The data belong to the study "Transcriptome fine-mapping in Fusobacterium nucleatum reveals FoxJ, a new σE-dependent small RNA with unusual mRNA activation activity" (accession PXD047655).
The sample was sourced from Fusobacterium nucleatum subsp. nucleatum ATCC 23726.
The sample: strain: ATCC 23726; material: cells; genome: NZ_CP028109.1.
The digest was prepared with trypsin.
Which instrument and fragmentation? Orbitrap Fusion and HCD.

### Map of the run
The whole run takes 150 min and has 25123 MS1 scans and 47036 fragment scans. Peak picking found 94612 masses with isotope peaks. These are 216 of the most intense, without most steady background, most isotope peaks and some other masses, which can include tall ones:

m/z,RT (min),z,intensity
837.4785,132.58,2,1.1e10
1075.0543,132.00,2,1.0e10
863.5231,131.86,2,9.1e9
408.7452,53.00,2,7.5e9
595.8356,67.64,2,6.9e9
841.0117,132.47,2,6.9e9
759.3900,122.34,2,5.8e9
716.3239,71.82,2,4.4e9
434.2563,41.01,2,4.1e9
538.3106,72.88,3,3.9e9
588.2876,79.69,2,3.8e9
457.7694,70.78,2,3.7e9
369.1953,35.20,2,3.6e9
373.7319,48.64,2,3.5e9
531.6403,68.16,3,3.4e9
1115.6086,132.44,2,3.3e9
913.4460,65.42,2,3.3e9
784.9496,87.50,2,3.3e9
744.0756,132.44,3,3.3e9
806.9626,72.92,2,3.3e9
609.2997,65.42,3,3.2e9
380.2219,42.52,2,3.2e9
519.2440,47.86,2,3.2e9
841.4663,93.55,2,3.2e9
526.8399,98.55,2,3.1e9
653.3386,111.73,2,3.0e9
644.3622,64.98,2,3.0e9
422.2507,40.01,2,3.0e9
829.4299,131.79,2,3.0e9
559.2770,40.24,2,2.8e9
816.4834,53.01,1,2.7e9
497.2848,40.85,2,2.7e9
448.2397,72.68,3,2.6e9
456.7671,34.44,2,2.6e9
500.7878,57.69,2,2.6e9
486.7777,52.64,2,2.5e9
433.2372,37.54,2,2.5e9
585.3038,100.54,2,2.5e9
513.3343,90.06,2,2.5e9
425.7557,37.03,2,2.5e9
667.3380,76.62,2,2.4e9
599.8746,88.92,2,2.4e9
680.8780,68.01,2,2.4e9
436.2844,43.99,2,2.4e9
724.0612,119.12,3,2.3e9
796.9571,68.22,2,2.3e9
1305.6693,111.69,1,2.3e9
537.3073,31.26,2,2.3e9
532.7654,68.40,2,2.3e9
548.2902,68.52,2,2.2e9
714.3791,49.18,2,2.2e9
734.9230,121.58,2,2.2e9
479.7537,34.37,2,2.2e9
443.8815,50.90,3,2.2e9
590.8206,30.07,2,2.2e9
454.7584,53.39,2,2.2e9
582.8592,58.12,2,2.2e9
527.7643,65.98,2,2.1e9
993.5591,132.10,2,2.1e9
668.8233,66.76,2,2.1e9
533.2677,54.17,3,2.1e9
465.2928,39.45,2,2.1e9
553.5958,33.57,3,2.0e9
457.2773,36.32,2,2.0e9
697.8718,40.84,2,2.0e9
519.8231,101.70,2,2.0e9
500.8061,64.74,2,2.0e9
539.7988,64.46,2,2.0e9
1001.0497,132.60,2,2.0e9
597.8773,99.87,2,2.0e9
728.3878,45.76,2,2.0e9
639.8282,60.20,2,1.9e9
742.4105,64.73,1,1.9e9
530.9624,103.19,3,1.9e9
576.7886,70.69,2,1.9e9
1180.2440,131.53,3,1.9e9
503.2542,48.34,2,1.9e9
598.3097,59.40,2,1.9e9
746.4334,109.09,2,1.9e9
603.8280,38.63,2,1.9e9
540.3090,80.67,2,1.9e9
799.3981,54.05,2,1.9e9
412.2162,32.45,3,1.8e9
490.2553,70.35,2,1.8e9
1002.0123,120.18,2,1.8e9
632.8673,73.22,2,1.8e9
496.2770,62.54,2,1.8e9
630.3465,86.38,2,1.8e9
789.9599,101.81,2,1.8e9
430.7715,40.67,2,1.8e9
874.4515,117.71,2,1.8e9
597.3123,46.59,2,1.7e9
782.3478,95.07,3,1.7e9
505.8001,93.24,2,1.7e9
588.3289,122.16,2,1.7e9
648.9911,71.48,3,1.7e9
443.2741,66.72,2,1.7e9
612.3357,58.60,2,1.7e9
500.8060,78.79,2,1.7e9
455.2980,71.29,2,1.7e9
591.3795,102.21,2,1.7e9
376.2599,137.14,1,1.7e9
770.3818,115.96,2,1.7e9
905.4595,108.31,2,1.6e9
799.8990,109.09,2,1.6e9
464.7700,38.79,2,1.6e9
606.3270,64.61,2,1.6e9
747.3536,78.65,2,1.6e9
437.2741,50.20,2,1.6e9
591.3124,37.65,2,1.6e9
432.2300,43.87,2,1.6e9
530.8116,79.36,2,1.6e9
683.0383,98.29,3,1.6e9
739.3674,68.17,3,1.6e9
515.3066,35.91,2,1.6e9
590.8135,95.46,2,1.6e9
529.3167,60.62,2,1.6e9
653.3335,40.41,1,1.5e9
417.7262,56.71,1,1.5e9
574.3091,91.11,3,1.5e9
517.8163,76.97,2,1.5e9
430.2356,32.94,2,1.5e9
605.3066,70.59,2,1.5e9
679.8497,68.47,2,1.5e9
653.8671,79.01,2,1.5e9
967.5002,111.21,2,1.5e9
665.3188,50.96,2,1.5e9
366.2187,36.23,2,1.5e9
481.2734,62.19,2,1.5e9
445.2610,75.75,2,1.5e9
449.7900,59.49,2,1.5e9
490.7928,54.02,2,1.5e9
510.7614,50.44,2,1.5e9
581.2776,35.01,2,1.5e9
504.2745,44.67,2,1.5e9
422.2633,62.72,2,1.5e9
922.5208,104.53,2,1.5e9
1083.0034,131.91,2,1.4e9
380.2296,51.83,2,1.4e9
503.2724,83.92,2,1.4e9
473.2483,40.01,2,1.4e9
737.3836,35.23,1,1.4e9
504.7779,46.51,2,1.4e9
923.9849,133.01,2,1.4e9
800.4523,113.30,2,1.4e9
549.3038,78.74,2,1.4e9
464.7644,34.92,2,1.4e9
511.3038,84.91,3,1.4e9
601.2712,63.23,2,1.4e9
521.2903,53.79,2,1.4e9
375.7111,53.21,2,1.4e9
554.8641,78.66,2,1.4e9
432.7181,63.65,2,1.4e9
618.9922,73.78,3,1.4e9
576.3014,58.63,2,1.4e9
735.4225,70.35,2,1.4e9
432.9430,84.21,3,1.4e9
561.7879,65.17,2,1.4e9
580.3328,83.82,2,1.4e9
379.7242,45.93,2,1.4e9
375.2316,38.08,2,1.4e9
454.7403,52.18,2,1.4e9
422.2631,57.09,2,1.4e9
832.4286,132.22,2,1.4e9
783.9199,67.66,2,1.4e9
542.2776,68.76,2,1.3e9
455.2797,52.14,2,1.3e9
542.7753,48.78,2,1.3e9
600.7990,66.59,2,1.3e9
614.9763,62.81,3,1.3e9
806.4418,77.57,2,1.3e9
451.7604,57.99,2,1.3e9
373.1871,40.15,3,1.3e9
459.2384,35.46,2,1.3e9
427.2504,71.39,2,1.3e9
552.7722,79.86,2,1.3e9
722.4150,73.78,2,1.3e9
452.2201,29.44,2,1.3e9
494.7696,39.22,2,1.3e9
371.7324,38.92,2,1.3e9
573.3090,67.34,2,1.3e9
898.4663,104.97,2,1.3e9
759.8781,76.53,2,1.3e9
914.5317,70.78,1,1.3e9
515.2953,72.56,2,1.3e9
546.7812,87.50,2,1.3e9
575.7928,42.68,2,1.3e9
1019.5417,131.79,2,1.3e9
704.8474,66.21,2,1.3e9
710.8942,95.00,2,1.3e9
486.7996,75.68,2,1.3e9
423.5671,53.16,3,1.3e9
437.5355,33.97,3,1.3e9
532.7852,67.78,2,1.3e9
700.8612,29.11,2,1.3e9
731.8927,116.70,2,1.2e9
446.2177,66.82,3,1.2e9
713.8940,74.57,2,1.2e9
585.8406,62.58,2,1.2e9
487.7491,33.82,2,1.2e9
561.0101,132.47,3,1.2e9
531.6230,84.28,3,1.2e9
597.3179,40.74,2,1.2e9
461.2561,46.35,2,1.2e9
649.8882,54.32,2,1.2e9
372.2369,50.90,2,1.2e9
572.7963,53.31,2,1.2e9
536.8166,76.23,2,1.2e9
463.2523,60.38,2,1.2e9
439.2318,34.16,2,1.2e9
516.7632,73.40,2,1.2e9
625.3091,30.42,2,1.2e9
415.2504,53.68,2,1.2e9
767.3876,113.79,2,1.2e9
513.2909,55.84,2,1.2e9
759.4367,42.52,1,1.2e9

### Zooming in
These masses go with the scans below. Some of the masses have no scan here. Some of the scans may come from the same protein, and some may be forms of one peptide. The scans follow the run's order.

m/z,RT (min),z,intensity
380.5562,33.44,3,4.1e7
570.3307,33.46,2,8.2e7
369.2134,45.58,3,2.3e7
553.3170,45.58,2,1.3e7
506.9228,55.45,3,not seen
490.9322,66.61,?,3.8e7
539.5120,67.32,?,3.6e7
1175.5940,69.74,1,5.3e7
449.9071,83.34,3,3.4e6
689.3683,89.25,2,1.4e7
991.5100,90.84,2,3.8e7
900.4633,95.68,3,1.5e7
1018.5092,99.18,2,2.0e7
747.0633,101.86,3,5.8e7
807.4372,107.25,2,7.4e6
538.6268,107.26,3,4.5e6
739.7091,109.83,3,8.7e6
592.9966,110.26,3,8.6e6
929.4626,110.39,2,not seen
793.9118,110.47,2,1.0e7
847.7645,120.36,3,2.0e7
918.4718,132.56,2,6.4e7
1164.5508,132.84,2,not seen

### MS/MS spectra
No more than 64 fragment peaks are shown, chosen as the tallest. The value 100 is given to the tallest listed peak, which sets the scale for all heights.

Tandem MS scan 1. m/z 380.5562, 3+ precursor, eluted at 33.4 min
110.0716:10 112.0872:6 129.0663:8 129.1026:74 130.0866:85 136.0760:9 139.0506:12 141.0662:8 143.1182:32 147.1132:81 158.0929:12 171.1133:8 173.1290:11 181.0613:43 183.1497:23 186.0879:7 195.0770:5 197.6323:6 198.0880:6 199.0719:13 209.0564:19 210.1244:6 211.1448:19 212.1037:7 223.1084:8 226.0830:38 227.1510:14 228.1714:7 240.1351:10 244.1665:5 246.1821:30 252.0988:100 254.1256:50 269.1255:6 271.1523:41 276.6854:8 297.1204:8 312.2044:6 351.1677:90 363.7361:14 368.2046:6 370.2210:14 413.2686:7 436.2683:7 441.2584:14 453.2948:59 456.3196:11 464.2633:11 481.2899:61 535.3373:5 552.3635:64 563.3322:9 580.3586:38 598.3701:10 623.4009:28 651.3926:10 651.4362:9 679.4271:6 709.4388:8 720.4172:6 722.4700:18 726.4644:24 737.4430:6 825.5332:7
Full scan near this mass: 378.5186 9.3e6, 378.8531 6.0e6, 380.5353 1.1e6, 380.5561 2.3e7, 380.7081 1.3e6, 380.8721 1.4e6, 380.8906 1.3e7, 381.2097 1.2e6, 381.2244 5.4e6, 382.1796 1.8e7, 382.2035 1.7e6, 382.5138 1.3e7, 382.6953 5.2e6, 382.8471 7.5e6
Marked peaks: 147.11: y1; 246.18: y2; 456.32: y4; 726.46: y6; 363.74: y6++; 825.53: y7; 413.27: y7++; 129.10: y1-H2O; 130.09: y1-NH3; 228.17: y2-H2O; 709.44: y6-NH3; 226.08: b2-H2O; 297.12: b3-H2O; 368.20: int(NRP); 370.22: int(VNR); 441.26: int(AVNR); 481.29: int(NRPI); 112.09: immonium R-NH3
Ranked matches:
- ENAVNRPIVK: near certain

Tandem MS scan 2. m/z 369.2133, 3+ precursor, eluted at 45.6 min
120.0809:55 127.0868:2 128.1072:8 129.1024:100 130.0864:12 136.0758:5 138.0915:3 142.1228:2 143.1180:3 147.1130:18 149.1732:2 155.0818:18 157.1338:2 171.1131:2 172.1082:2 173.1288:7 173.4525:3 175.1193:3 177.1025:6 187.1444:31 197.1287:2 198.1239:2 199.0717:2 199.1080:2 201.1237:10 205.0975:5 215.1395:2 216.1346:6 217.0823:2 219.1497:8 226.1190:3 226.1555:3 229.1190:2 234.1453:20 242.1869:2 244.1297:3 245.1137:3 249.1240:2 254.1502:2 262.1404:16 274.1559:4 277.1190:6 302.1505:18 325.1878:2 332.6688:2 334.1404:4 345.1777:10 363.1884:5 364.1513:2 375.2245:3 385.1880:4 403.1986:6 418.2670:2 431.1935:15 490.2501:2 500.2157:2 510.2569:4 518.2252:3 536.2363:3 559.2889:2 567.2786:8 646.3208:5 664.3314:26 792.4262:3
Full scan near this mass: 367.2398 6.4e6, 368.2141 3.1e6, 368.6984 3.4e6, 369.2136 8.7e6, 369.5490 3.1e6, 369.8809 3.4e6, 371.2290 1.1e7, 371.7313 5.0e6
Marked peaks: 147.11: y1; 234.15: y2; 363.19: y3; 510.26: y4; 567.28: y5; 664.33: y6; 332.67: y6++; 792.43: y7; 201.12: b2; 129.10: y1-H2O; 130.09: y1-NH3; 216.13: y2-H2O; 345.18: y3-H2O; 646.32: y6-H2O; 173.13: a2; 302.15: int(PGF); 334.14: int(GFE); 364.15: int(FES); 431.19: int(PGFE); 518.23: int(PGFES); 120.08: immonium F
Ranked matches:
- VTLKPGFESK: near certain

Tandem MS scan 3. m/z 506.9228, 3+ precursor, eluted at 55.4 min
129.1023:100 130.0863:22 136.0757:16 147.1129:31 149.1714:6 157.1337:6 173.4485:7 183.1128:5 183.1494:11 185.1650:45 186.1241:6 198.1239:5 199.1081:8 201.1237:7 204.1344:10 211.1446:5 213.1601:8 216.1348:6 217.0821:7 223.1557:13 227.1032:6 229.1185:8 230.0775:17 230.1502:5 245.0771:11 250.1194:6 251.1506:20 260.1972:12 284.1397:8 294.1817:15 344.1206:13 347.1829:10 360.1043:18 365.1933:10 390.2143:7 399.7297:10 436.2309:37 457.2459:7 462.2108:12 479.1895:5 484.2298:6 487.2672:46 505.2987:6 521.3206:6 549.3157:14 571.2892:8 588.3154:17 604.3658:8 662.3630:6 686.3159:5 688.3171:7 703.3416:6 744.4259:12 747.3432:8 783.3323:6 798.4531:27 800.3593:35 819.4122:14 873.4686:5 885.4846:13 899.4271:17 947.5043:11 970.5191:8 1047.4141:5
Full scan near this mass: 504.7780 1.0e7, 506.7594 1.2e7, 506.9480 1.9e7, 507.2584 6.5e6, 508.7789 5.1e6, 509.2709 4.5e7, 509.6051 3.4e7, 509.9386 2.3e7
Marked peaks: 147.11: y1; 260.20: y2; 819.41: y7; 947.50: y8; 703.34: y12++; 229.12: b2; 129.10: y1-H2O; 130.09: y1-NH3; 201.12: a2
Ranked matches:
- IDEDVKTDEDVLK: very likely
Probable second peptide in the scan: IVNDNYFK (2+, m/z 506.76): 213.16: b2; 294.18: y2; 457.25: y3; 571.29: y4; 686.32: y5; 800.36: y6; 899.43: y7

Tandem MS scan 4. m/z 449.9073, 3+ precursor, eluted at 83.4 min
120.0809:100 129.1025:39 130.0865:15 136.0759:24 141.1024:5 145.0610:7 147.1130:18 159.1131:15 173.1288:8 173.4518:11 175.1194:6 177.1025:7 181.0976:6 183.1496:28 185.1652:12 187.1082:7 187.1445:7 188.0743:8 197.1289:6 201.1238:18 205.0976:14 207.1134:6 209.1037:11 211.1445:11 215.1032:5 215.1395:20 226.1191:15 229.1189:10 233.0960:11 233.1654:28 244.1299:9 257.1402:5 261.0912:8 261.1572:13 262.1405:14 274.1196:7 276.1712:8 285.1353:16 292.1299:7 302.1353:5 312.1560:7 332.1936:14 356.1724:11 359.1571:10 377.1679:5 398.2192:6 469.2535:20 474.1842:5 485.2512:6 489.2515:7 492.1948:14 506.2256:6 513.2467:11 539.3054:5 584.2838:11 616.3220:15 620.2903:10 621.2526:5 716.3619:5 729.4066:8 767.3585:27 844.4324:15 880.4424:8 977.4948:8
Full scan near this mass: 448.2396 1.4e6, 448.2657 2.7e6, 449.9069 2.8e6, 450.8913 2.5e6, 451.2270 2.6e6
Marked peaks: 147.11: y1; 332.19: y3; 469.25: y4; 616.32: y5; 729.41: y6; 844.43: y7; 261.16: b2; 129.10: y1-H2O; 130.09: y1-NH3; 244.13: y2-NH3; 233.17: a2; 274.12: int(FGS-H2O); 292.13: int(FGS); 302.14: int(SVD); 356.17: int(FHA); 359.16: int(GSVD); 398.22: int(IFH); 513.25: int(DIFH); 120.08: immonium F
Ranked matches:
- IFGSVDIFHANK: near certain
Probable second peptide in the scan: MELPIFKDDDK (3+, m/z 450.89): 261.09: b2; 262.14: y2; 377.17: y3; 492.19: y4; 620.29: y5; 767.36: y6; 880.44: y7; 977.49: y8

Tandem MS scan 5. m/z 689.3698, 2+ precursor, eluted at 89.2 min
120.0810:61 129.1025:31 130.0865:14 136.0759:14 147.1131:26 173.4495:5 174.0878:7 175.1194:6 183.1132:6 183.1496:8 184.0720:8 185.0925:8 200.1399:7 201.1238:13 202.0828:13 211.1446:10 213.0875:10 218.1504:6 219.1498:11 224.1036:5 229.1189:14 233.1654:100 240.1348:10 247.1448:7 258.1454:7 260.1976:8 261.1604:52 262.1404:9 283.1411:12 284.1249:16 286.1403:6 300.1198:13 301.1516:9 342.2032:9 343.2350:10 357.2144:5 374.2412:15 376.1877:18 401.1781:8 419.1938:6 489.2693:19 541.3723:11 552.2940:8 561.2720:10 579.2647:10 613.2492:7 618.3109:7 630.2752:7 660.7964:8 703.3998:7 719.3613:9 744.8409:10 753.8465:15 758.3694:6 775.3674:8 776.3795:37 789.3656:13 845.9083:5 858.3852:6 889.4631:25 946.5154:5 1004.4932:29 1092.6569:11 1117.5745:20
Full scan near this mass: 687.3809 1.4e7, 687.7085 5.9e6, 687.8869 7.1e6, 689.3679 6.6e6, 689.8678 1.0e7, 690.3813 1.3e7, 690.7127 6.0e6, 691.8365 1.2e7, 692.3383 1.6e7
Marked peaks: 147.11: y1; 260.20: y2; 618.31: y5; 719.36: y6; 776.38: y7; 1117.57: y10; 261.16: b2; 374.24: b3; 489.27: b4; 889.46: b8; 1004.49: b9; 129.10: y1-H2O; 130.09: y1-NH3; 357.21: y3-NH3; 758.37: y7-H2O; 233.17: a2; 201.12: int(ID-CO); 229.12: int(ID); 286.14: int(DLG); 342.20: int(IDL); 376.19: int(FID); 120.08: immonium F
Ranked matches:
- IFIDLGTEDNIK: near certain

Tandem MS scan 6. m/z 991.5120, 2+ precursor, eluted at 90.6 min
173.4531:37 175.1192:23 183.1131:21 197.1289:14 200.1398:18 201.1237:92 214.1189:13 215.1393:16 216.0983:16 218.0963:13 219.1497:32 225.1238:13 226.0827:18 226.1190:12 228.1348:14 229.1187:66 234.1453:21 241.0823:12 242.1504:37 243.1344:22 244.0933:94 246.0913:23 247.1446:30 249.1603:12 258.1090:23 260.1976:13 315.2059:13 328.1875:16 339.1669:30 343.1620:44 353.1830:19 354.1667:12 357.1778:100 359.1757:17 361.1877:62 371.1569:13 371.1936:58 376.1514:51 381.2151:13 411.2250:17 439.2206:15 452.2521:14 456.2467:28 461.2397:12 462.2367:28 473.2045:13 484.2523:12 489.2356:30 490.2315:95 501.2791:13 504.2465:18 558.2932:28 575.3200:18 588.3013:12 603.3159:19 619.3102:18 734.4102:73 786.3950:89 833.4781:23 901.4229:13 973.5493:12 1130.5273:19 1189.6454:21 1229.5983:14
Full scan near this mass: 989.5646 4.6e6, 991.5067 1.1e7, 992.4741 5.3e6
Marked peaks: none made
Ranked matches: unknown

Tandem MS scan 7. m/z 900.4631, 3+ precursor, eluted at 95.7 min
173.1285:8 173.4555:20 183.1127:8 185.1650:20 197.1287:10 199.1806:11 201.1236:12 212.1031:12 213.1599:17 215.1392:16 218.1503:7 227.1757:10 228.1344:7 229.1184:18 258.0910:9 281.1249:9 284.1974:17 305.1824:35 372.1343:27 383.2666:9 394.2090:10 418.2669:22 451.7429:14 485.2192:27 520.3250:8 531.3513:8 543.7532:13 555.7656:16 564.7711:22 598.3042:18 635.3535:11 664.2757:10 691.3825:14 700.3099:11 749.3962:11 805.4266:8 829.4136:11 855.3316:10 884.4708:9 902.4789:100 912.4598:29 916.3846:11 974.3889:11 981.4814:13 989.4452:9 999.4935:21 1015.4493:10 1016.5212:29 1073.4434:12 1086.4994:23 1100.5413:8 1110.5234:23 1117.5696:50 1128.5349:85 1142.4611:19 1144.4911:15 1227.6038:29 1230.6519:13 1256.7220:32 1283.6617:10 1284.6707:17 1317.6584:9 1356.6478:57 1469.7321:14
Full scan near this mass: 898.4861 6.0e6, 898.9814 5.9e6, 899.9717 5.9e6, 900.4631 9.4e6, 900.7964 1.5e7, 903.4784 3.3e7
Marked peaks: 218.15: y2; 305.18: y3; 418.27: y4; 531.35: y5; 691.38: y6; 805.43: y7; 902.48: y8; 451.74: y8++; 1016.52: y9; 1117.57: y10; 1230.65: y11; 213.16: b2; 284.20: b3; 383.27: b4; 520.33: b5; 635.35: b6; 749.40: b7; 912.46: b8; 999.49: b9; 1128.53: b10; 564.77: b10++; 1227.60: b11; 1356.65: b12; 1469.73: b13; 201.12: y2-NH3; 394.21: y7-H2O++; 884.47: y8-H2O; 1100.54: y10-NH3; 981.48: b9-H2O; 1110.52: b10-H2O; 555.77: b10-H2O++; 185.17: a2; 197.13: int(IT-H2O); 199.18: int(LI-CO); 212.10: int(NP); 215.14: int(IT); 227.18: int(LI); 229.12: int(EV); 372.13: int(PNC(cam)); 485.22: int(PNC(cam)I); 598.30: int(PNC(cam)II)
Ranked matches:
- IVAVHDNYSEVELITNPNC(cam)IISAK: near certain

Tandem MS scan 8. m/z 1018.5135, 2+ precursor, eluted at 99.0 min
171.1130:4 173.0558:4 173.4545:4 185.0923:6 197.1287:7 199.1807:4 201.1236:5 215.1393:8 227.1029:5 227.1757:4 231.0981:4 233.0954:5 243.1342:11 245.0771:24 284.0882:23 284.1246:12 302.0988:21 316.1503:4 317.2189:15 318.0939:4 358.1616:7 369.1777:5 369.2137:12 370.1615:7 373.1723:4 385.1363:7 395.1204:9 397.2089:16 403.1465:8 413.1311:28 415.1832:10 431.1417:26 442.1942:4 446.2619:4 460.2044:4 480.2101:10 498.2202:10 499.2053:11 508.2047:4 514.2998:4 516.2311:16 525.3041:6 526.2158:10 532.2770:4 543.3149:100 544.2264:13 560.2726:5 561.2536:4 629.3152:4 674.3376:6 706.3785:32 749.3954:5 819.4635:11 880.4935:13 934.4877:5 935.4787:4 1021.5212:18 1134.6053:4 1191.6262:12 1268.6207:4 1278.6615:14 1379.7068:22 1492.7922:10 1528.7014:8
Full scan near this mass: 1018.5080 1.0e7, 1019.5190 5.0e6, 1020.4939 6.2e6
Marked peaks: 317.22: y3; 446.26: y4; 543.31: y5; 706.38: y6; 819.46: y7; 934.49: y8; 1021.52: y9; 1134.61: y10; 1191.63: y11; 1278.66: y12; 1379.71: y13; 1492.79: y14; 302.10: b3; 431.14: b4; 544.23: b5; 525.30: y5-H2O; 284.09: b3-H2O; 413.13: b4-H2O; 526.22: b5-H2O; 403.15: a4; 516.23: a5; 171.11: int(GI); 173.06: int(GD); 197.13: int(IT-H2O); 199.18: int(II-CO); 201.12: int(IS); 215.14: int(IT); 227.10: int(PE); 227.18: int(II); 243.13: int(EI); 245.08: int(DE); 284.12: int(PEG); 316.15: int(ISD); 358.16: int(DEI); 373.17: int(GISD); 397.21: int(PEGI); 415.18: int(GDEI)
Ranked matches:
- EGDEIITSGISDIYPEGIK: very likely

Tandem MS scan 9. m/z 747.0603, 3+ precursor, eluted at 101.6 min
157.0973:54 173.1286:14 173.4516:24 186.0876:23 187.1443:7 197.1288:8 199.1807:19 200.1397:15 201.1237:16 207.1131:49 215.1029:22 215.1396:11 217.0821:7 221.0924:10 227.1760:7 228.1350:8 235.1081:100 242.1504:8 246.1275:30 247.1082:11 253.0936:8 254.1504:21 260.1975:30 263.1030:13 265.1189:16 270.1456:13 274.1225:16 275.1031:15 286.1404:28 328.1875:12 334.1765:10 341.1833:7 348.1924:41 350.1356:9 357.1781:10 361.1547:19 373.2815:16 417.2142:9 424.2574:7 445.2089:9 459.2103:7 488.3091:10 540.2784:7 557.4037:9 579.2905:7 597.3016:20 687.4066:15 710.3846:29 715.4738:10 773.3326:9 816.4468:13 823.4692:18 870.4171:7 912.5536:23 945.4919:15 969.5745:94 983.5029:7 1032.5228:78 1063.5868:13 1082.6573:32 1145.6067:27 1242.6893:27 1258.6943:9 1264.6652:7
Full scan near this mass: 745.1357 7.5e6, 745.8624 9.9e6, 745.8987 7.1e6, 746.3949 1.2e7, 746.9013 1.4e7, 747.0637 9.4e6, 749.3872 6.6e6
Marked peaks: none made
Ranked matches: no confident match

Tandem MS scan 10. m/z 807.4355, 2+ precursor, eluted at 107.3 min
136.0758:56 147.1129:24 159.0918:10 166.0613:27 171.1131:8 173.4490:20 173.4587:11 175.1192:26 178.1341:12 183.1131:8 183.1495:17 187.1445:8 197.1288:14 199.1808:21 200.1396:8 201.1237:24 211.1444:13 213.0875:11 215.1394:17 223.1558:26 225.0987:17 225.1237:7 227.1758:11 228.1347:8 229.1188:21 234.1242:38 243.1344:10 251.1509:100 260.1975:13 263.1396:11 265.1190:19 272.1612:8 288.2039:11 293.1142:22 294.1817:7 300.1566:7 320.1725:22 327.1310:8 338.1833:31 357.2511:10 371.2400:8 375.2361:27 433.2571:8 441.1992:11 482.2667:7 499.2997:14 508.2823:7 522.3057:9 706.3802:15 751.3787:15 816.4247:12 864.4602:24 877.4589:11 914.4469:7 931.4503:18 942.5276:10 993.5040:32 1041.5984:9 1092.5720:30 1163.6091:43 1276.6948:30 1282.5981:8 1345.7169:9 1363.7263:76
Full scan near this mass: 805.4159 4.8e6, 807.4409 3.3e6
Marked peaks: 175.12: y1; 375.24: y3; 751.38: y6; 864.46: y7; 993.50: y8; 1092.57: y9; 1163.61: y10; 1276.69: y11; 1363.73: y12; 251.15: b2; 338.18: b3; 522.31: b5; 1345.72: y12-H2O; 320.17: b3-H2O; 433.26: b4-H2O; 223.16: a2; 171.11: int(AV); 183.11: int(SL-H2O); 201.12: int(SL); 215.14: int(EL-CO); 225.10: int(HS); 225.12: int(EL-H2O); 229.12: int(VE); 243.13: int(EL); 272.16: int(SLA); 300.16: int(AVE)
Ranked matches:
- LHSLAVELFNDISR: near certain

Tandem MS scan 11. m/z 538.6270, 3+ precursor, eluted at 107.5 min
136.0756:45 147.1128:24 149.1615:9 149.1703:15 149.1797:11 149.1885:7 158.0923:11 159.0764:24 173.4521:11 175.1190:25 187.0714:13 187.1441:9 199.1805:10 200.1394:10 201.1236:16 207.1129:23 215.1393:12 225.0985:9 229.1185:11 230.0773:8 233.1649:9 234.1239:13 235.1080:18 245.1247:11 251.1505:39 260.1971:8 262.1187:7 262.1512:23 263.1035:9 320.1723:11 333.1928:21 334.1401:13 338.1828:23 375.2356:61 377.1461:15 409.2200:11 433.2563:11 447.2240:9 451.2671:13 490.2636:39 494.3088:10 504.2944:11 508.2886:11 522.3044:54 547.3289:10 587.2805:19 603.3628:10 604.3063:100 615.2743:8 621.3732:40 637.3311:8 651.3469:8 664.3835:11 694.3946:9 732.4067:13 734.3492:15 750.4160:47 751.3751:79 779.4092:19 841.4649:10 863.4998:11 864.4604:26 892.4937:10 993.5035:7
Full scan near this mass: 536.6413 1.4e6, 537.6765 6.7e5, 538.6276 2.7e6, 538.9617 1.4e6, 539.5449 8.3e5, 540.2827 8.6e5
Same neutral mass as scan 10, at another charge and at about the same time. Recurring here: that scan's b2, b3, b5, y1, y3, y6, y7 and y8.
Marked peaks: 175.12: y1; 262.15: y2; 375.24: y3; 490.26: y4; 604.31: y5; 751.38: y6; 864.46: y7; 993.50: y8; 251.15: b2; 338.18: b3; 451.27: b4; 522.30: b5; 621.37: b6; 750.42: b7; 863.50: b8; 158.09: y1-NH3; 245.12: y2-NH3; 587.28: y5-NH3; 734.35: y6-NH3; 320.17: b3-H2O; 433.26: b4-H2O; 504.29: b5-H2O; 603.36: b6-H2O; 732.41: b7-H2O; 494.31: a5; 201.12: int(SL); 225.10: int(HS); 229.12: int(VE); 230.08: int(ND); 234.12: int(FN-CO); 262.12: int(FN); 377.15: int(FND); 409.22: int(HSLA)
Ranked matches:
- LHSLAVELFNDISR: near certain

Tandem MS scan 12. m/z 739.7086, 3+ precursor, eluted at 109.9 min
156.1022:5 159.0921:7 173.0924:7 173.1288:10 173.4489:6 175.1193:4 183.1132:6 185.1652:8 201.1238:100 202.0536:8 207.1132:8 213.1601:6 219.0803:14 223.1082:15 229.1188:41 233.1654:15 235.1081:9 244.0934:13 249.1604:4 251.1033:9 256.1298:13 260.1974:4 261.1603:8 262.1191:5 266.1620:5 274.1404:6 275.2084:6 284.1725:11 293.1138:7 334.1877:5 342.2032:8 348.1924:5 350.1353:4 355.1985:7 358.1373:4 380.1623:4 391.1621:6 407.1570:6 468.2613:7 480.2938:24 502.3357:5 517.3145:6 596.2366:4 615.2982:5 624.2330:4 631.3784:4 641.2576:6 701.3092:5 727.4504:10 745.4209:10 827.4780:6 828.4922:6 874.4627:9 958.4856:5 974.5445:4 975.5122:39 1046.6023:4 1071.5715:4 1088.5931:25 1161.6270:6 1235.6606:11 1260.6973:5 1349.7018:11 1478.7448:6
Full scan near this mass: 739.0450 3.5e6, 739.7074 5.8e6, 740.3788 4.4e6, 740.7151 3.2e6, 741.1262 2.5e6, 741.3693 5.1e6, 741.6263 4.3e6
Marked peaks: 275.21: y2; 502.34: y4; 631.38: y5; 745.42: y6; 874.46: y7; 975.51: y8; 1088.59: y9; 1235.66: y10; 1349.70: y11; 1478.74: y12; 229.12: b2; 342.20: b3; 958.49: y8-NH3; 1071.57: y9-NH3; 201.12: a2; 207.11: int(FS-CO); 223.11: int(SY-CO); 233.17: int(IF-CO); 235.11: int(FS); 244.09: int(EN); 251.10: int(SY); 261.16: int(IF); 262.12: int(NF); 293.11: int(YE); 348.19: int(IFS); 358.14: int(NEN); 391.16: int(ENF); 407.16: int(YEN)
Ranked matches:
- DIIFSYENFITENENLKK: near certain

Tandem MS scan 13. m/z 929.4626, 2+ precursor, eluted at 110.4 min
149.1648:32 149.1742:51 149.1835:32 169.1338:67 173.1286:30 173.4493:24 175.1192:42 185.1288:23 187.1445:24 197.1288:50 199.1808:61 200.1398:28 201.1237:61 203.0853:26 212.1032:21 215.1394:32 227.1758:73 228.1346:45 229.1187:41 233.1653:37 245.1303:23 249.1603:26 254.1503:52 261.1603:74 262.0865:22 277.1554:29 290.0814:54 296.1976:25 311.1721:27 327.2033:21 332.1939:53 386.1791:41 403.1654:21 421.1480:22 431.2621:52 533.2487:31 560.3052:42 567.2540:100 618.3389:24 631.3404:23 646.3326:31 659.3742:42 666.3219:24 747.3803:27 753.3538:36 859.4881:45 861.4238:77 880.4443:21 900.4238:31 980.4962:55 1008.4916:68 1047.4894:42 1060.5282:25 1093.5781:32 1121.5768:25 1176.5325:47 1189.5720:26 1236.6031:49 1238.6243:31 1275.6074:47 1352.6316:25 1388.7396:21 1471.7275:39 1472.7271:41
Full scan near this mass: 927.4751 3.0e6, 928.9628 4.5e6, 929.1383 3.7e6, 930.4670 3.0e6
Marked peaks: 175.12: y1; 631.34: y5; 1060.53: y9; 1189.57: y10; 1352.63: y11; 261.16: b2; 233.17: a2
Ranked matches:
- LFMLYENSIDLDEVR isolated at M+1: very likely

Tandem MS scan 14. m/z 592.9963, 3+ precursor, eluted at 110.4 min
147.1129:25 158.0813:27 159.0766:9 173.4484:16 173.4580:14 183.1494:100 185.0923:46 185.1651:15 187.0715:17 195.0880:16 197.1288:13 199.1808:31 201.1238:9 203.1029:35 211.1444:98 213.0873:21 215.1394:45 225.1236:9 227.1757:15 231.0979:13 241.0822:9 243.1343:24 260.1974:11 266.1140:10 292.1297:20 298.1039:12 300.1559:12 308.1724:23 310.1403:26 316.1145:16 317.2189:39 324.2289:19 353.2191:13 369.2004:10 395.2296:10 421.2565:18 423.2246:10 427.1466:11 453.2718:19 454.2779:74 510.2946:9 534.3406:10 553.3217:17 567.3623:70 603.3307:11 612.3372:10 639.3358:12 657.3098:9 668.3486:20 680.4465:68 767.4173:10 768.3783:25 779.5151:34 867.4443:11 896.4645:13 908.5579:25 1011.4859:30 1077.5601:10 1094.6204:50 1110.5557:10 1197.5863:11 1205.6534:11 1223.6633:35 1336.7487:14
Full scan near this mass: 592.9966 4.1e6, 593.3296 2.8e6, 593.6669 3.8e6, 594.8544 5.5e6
Marked peaks: 147.11: y1; 260.20: y2; 317.22: y3; 454.28: y4; 567.36: y5; 680.45: y6; 779.52: y7; 908.56: y8; 1094.62: y10; 1223.66: y11; 612.34: y11++; 1336.75: y12; 231.10: b2; 510.29: y9-H2O++; 1205.65: y11-H2O; 603.33: y11-H2O++; 213.09: b2-H2O; 310.14: b3-H2O; 423.22: b4-H2O; 203.10: a2; 300.16: a3; 159.08: int(EG-CO); 183.15: int(PL-CO); 187.07: int(EG); 195.09: int(HG); 199.18: int(LI-CO); 211.14: int(PL); 215.14: int(IE-CO); 225.12: int(IE-H2O); 227.18: int(LI); 243.13: int(IE); 298.10: int(EGE-H2O); 308.17: int(LHG); 316.11: int(EGE); 324.23: int(PLI); 421.26: int(ILHG); 453.27: int(PLIE); 639.34: int(PLIEGE)
Ranked matches:
- ETPLIEGEEVILHGIK: near certain

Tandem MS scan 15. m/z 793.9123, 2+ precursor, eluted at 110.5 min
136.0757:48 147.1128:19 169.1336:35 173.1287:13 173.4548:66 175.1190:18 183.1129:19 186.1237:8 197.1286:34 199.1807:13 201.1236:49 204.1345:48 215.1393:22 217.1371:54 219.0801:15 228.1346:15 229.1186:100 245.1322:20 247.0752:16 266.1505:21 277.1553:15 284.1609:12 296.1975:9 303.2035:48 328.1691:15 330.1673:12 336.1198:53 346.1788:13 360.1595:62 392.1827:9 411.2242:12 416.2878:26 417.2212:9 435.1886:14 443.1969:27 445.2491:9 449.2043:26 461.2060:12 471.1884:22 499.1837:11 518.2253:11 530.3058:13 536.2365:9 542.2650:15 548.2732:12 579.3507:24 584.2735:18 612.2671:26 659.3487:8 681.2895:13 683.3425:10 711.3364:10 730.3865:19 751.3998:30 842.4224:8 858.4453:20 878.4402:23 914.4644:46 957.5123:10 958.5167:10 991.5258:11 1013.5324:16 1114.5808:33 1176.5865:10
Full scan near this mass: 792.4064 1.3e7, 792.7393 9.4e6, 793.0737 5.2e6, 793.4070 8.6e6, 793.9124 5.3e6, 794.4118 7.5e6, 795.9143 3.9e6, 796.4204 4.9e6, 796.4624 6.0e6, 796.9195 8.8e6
Marked peaks: 147.11: y1; 204.13: y2; 303.20: y3; 416.29: y4; 579.35: y5; 751.40: y7; 914.46: y8; 1013.53: y9; 1114.58: y10; 229.12: b2; 360.16: b3; 186.12: y2-H2O; 201.12: a2; 328.17: int(MIT-H2O); 336.12: int(YGD); 346.18: int(MIT); 392.18: int(DYL); 435.19: int(VYGD); 445.25: int(MITV); 449.20: int(GDYL); 461.21: int(DMIT); 499.18: int(YGDY); 136.08: immonium Y
Ranked matches:
- IDMITVYGDYLVGK: near certain
Probable second peptide in the scan: LMETTTIDVPVSMVQAEIQNR (3+, m/z 792.41): 175.12: y1; 245.13: b2; 417.22: y3; 530.31: y4; 659.35: y5; 730.39: y6; 858.45: y7; 957.51: y8

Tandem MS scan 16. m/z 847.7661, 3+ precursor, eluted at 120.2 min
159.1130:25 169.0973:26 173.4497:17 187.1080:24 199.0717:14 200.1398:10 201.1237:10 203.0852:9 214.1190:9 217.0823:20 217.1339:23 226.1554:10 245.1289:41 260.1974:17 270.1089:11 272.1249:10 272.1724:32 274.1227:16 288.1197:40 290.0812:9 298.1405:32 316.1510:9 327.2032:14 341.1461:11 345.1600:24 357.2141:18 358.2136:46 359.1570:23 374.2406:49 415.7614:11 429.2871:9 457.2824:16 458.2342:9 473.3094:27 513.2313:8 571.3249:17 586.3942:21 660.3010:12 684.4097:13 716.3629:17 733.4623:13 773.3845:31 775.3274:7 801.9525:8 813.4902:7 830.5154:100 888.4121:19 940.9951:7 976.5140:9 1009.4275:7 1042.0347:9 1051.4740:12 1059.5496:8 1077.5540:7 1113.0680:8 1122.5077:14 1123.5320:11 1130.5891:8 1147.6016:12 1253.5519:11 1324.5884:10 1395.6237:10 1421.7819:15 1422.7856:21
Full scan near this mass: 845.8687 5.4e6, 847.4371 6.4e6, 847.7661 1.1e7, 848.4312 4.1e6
Marked peaks: none made
Ranked matches: unassigned
Part of the spectrum fits: VSEAAMAYDGPKDDFIPFLVNLK (3+, m/z 847.43): 187.11: b2; 260.20: y2; 316.15: b3; 374.24: y3; 473.31: y4; 586.39: y5; 660.30: b7; 733.46: y6; 830.52: y7

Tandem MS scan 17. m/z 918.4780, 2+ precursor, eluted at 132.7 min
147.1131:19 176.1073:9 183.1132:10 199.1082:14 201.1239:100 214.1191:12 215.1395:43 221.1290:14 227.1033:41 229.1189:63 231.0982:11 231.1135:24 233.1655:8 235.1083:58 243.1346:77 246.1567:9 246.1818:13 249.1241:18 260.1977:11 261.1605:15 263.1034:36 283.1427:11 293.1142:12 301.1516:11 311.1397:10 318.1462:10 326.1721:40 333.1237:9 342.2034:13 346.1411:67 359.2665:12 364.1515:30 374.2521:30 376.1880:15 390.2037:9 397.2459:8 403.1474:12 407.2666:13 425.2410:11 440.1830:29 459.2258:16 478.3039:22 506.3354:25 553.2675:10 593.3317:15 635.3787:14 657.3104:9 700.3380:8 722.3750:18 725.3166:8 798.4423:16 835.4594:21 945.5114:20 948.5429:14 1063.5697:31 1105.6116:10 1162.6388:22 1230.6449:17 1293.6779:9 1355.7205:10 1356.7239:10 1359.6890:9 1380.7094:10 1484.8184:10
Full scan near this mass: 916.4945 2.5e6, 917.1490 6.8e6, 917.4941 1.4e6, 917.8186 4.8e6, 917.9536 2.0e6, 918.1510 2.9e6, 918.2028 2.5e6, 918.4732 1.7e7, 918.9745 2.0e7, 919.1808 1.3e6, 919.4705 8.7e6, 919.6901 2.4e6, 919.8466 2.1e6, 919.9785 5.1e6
Marked peaks: 147.11: y1; 260.20: y2; 407.27: y3; 478.30: y4; 593.33: y5; 722.38: y6; 835.46: y7; 948.54: y8; 1063.57: y9; 1162.64: y10; 1293.68: y11; 1380.71: y12; 243.13: b2; 342.20: b3; 215.14: a2; 283.14: int(VNS-H2O); 301.15: int(VNS); 333.12: int(NSM); 346.14: int(MVD); 459.23: int(MVDI)
Ranked matches:
- IEVNSMVDIIEDAFLK: near certain
Probable second peptide in the scan: DLFTEGDIFYEFLVK (2+, m/z 918.46): 229.12: b2; 246.18: y2; 359.27: y3; 376.19: b3; 506.34: y4; 635.38: y5; 798.44: y6; 945.51: y7; 1230.64: y10; 1359.69: y11

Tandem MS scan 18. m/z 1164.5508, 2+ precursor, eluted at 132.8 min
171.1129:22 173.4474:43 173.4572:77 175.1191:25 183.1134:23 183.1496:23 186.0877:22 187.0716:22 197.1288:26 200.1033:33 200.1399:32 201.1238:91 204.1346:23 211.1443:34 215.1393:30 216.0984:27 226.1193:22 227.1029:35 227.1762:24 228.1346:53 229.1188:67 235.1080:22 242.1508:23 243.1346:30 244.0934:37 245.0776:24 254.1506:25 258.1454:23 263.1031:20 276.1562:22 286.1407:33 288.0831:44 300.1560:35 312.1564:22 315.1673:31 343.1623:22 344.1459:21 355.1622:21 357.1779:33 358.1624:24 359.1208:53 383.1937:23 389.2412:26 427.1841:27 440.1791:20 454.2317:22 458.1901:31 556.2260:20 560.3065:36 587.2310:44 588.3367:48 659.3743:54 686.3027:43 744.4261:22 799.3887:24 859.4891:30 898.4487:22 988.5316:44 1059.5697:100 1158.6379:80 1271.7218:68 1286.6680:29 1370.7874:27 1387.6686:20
Marked peaks: none made
Ranked matches: not identified

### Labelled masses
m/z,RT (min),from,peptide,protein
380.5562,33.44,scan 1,ENAVNRPIVK,mreC
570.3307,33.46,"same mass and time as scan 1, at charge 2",ENAVNRPIVK,mreC
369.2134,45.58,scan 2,VTLKPGFESK,mreC
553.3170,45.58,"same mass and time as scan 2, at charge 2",VTLKPGFESK,mreC
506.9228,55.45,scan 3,IDEDVKTDEDVLK,yhfE
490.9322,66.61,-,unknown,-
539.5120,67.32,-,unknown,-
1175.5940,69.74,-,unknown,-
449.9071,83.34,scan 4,IFGSVDIFHANK,Putative glycogen debranching enzyme GlgX (D5RDT6)
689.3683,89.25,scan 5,IFIDLGTEDNIK,mreC
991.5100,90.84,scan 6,unknown,-
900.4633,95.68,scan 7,IVAVHDNYSEVELITNPNC(cam)IISAK,mreC
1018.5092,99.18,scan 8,EGDEIITSGISDIYPEGIK,mreC
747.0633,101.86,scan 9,unknown,-
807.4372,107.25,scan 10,LHSLAVELFNDISR,Na/Pi-cotransporter II-like protein (D5RFX5)
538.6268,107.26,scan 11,LHSLAVELFNDISR,Na/Pi-cotransporter II-like protein (D5RFX5)
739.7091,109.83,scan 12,DIIFSYENFITENENLKK,mreC
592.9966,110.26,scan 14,ETPLIEGEEVILHGIK,Putative glycogen debranching enzyme GlgX (D5RDT6)
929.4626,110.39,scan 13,LFMLYENSIDLDEVR isolated at M+1,Na/Pi-cotransporter II-like protein (D5RFX5)
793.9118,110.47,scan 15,IDMITVYGDYLVGK,mreC
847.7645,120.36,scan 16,unknown,-
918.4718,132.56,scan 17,IEVNSMVDIIEDAFLK,Na/Pi-cotransporter II-like protein (D5RFX5)
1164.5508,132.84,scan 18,unknown,-

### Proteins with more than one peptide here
- Scans 1, 2, 5, 7, 8, 12 and 15: 7 peptides of Cell shape-determining protein MreC (mreC, D5RAW3). These scans cover residues 58-75, 130-179, 211-229, 247-256 and 267-276 of its 287 residues.
- Scans 4 and 14: 2 peptides of Putative glycogen debranching enzyme GlgX (HMPREF0397_1371, D5RDT6). These scans cover residues 393-404 and 544-559 of its 645 residues.
- Scans 10, 11, 13 and 17: 3 peptides of Na/Pi-cotransporter II-like protein (HMPREF0397_2110, D5RFX5). These scans cover residues 344-359, 435-449 and 456-469 of its 539 residues.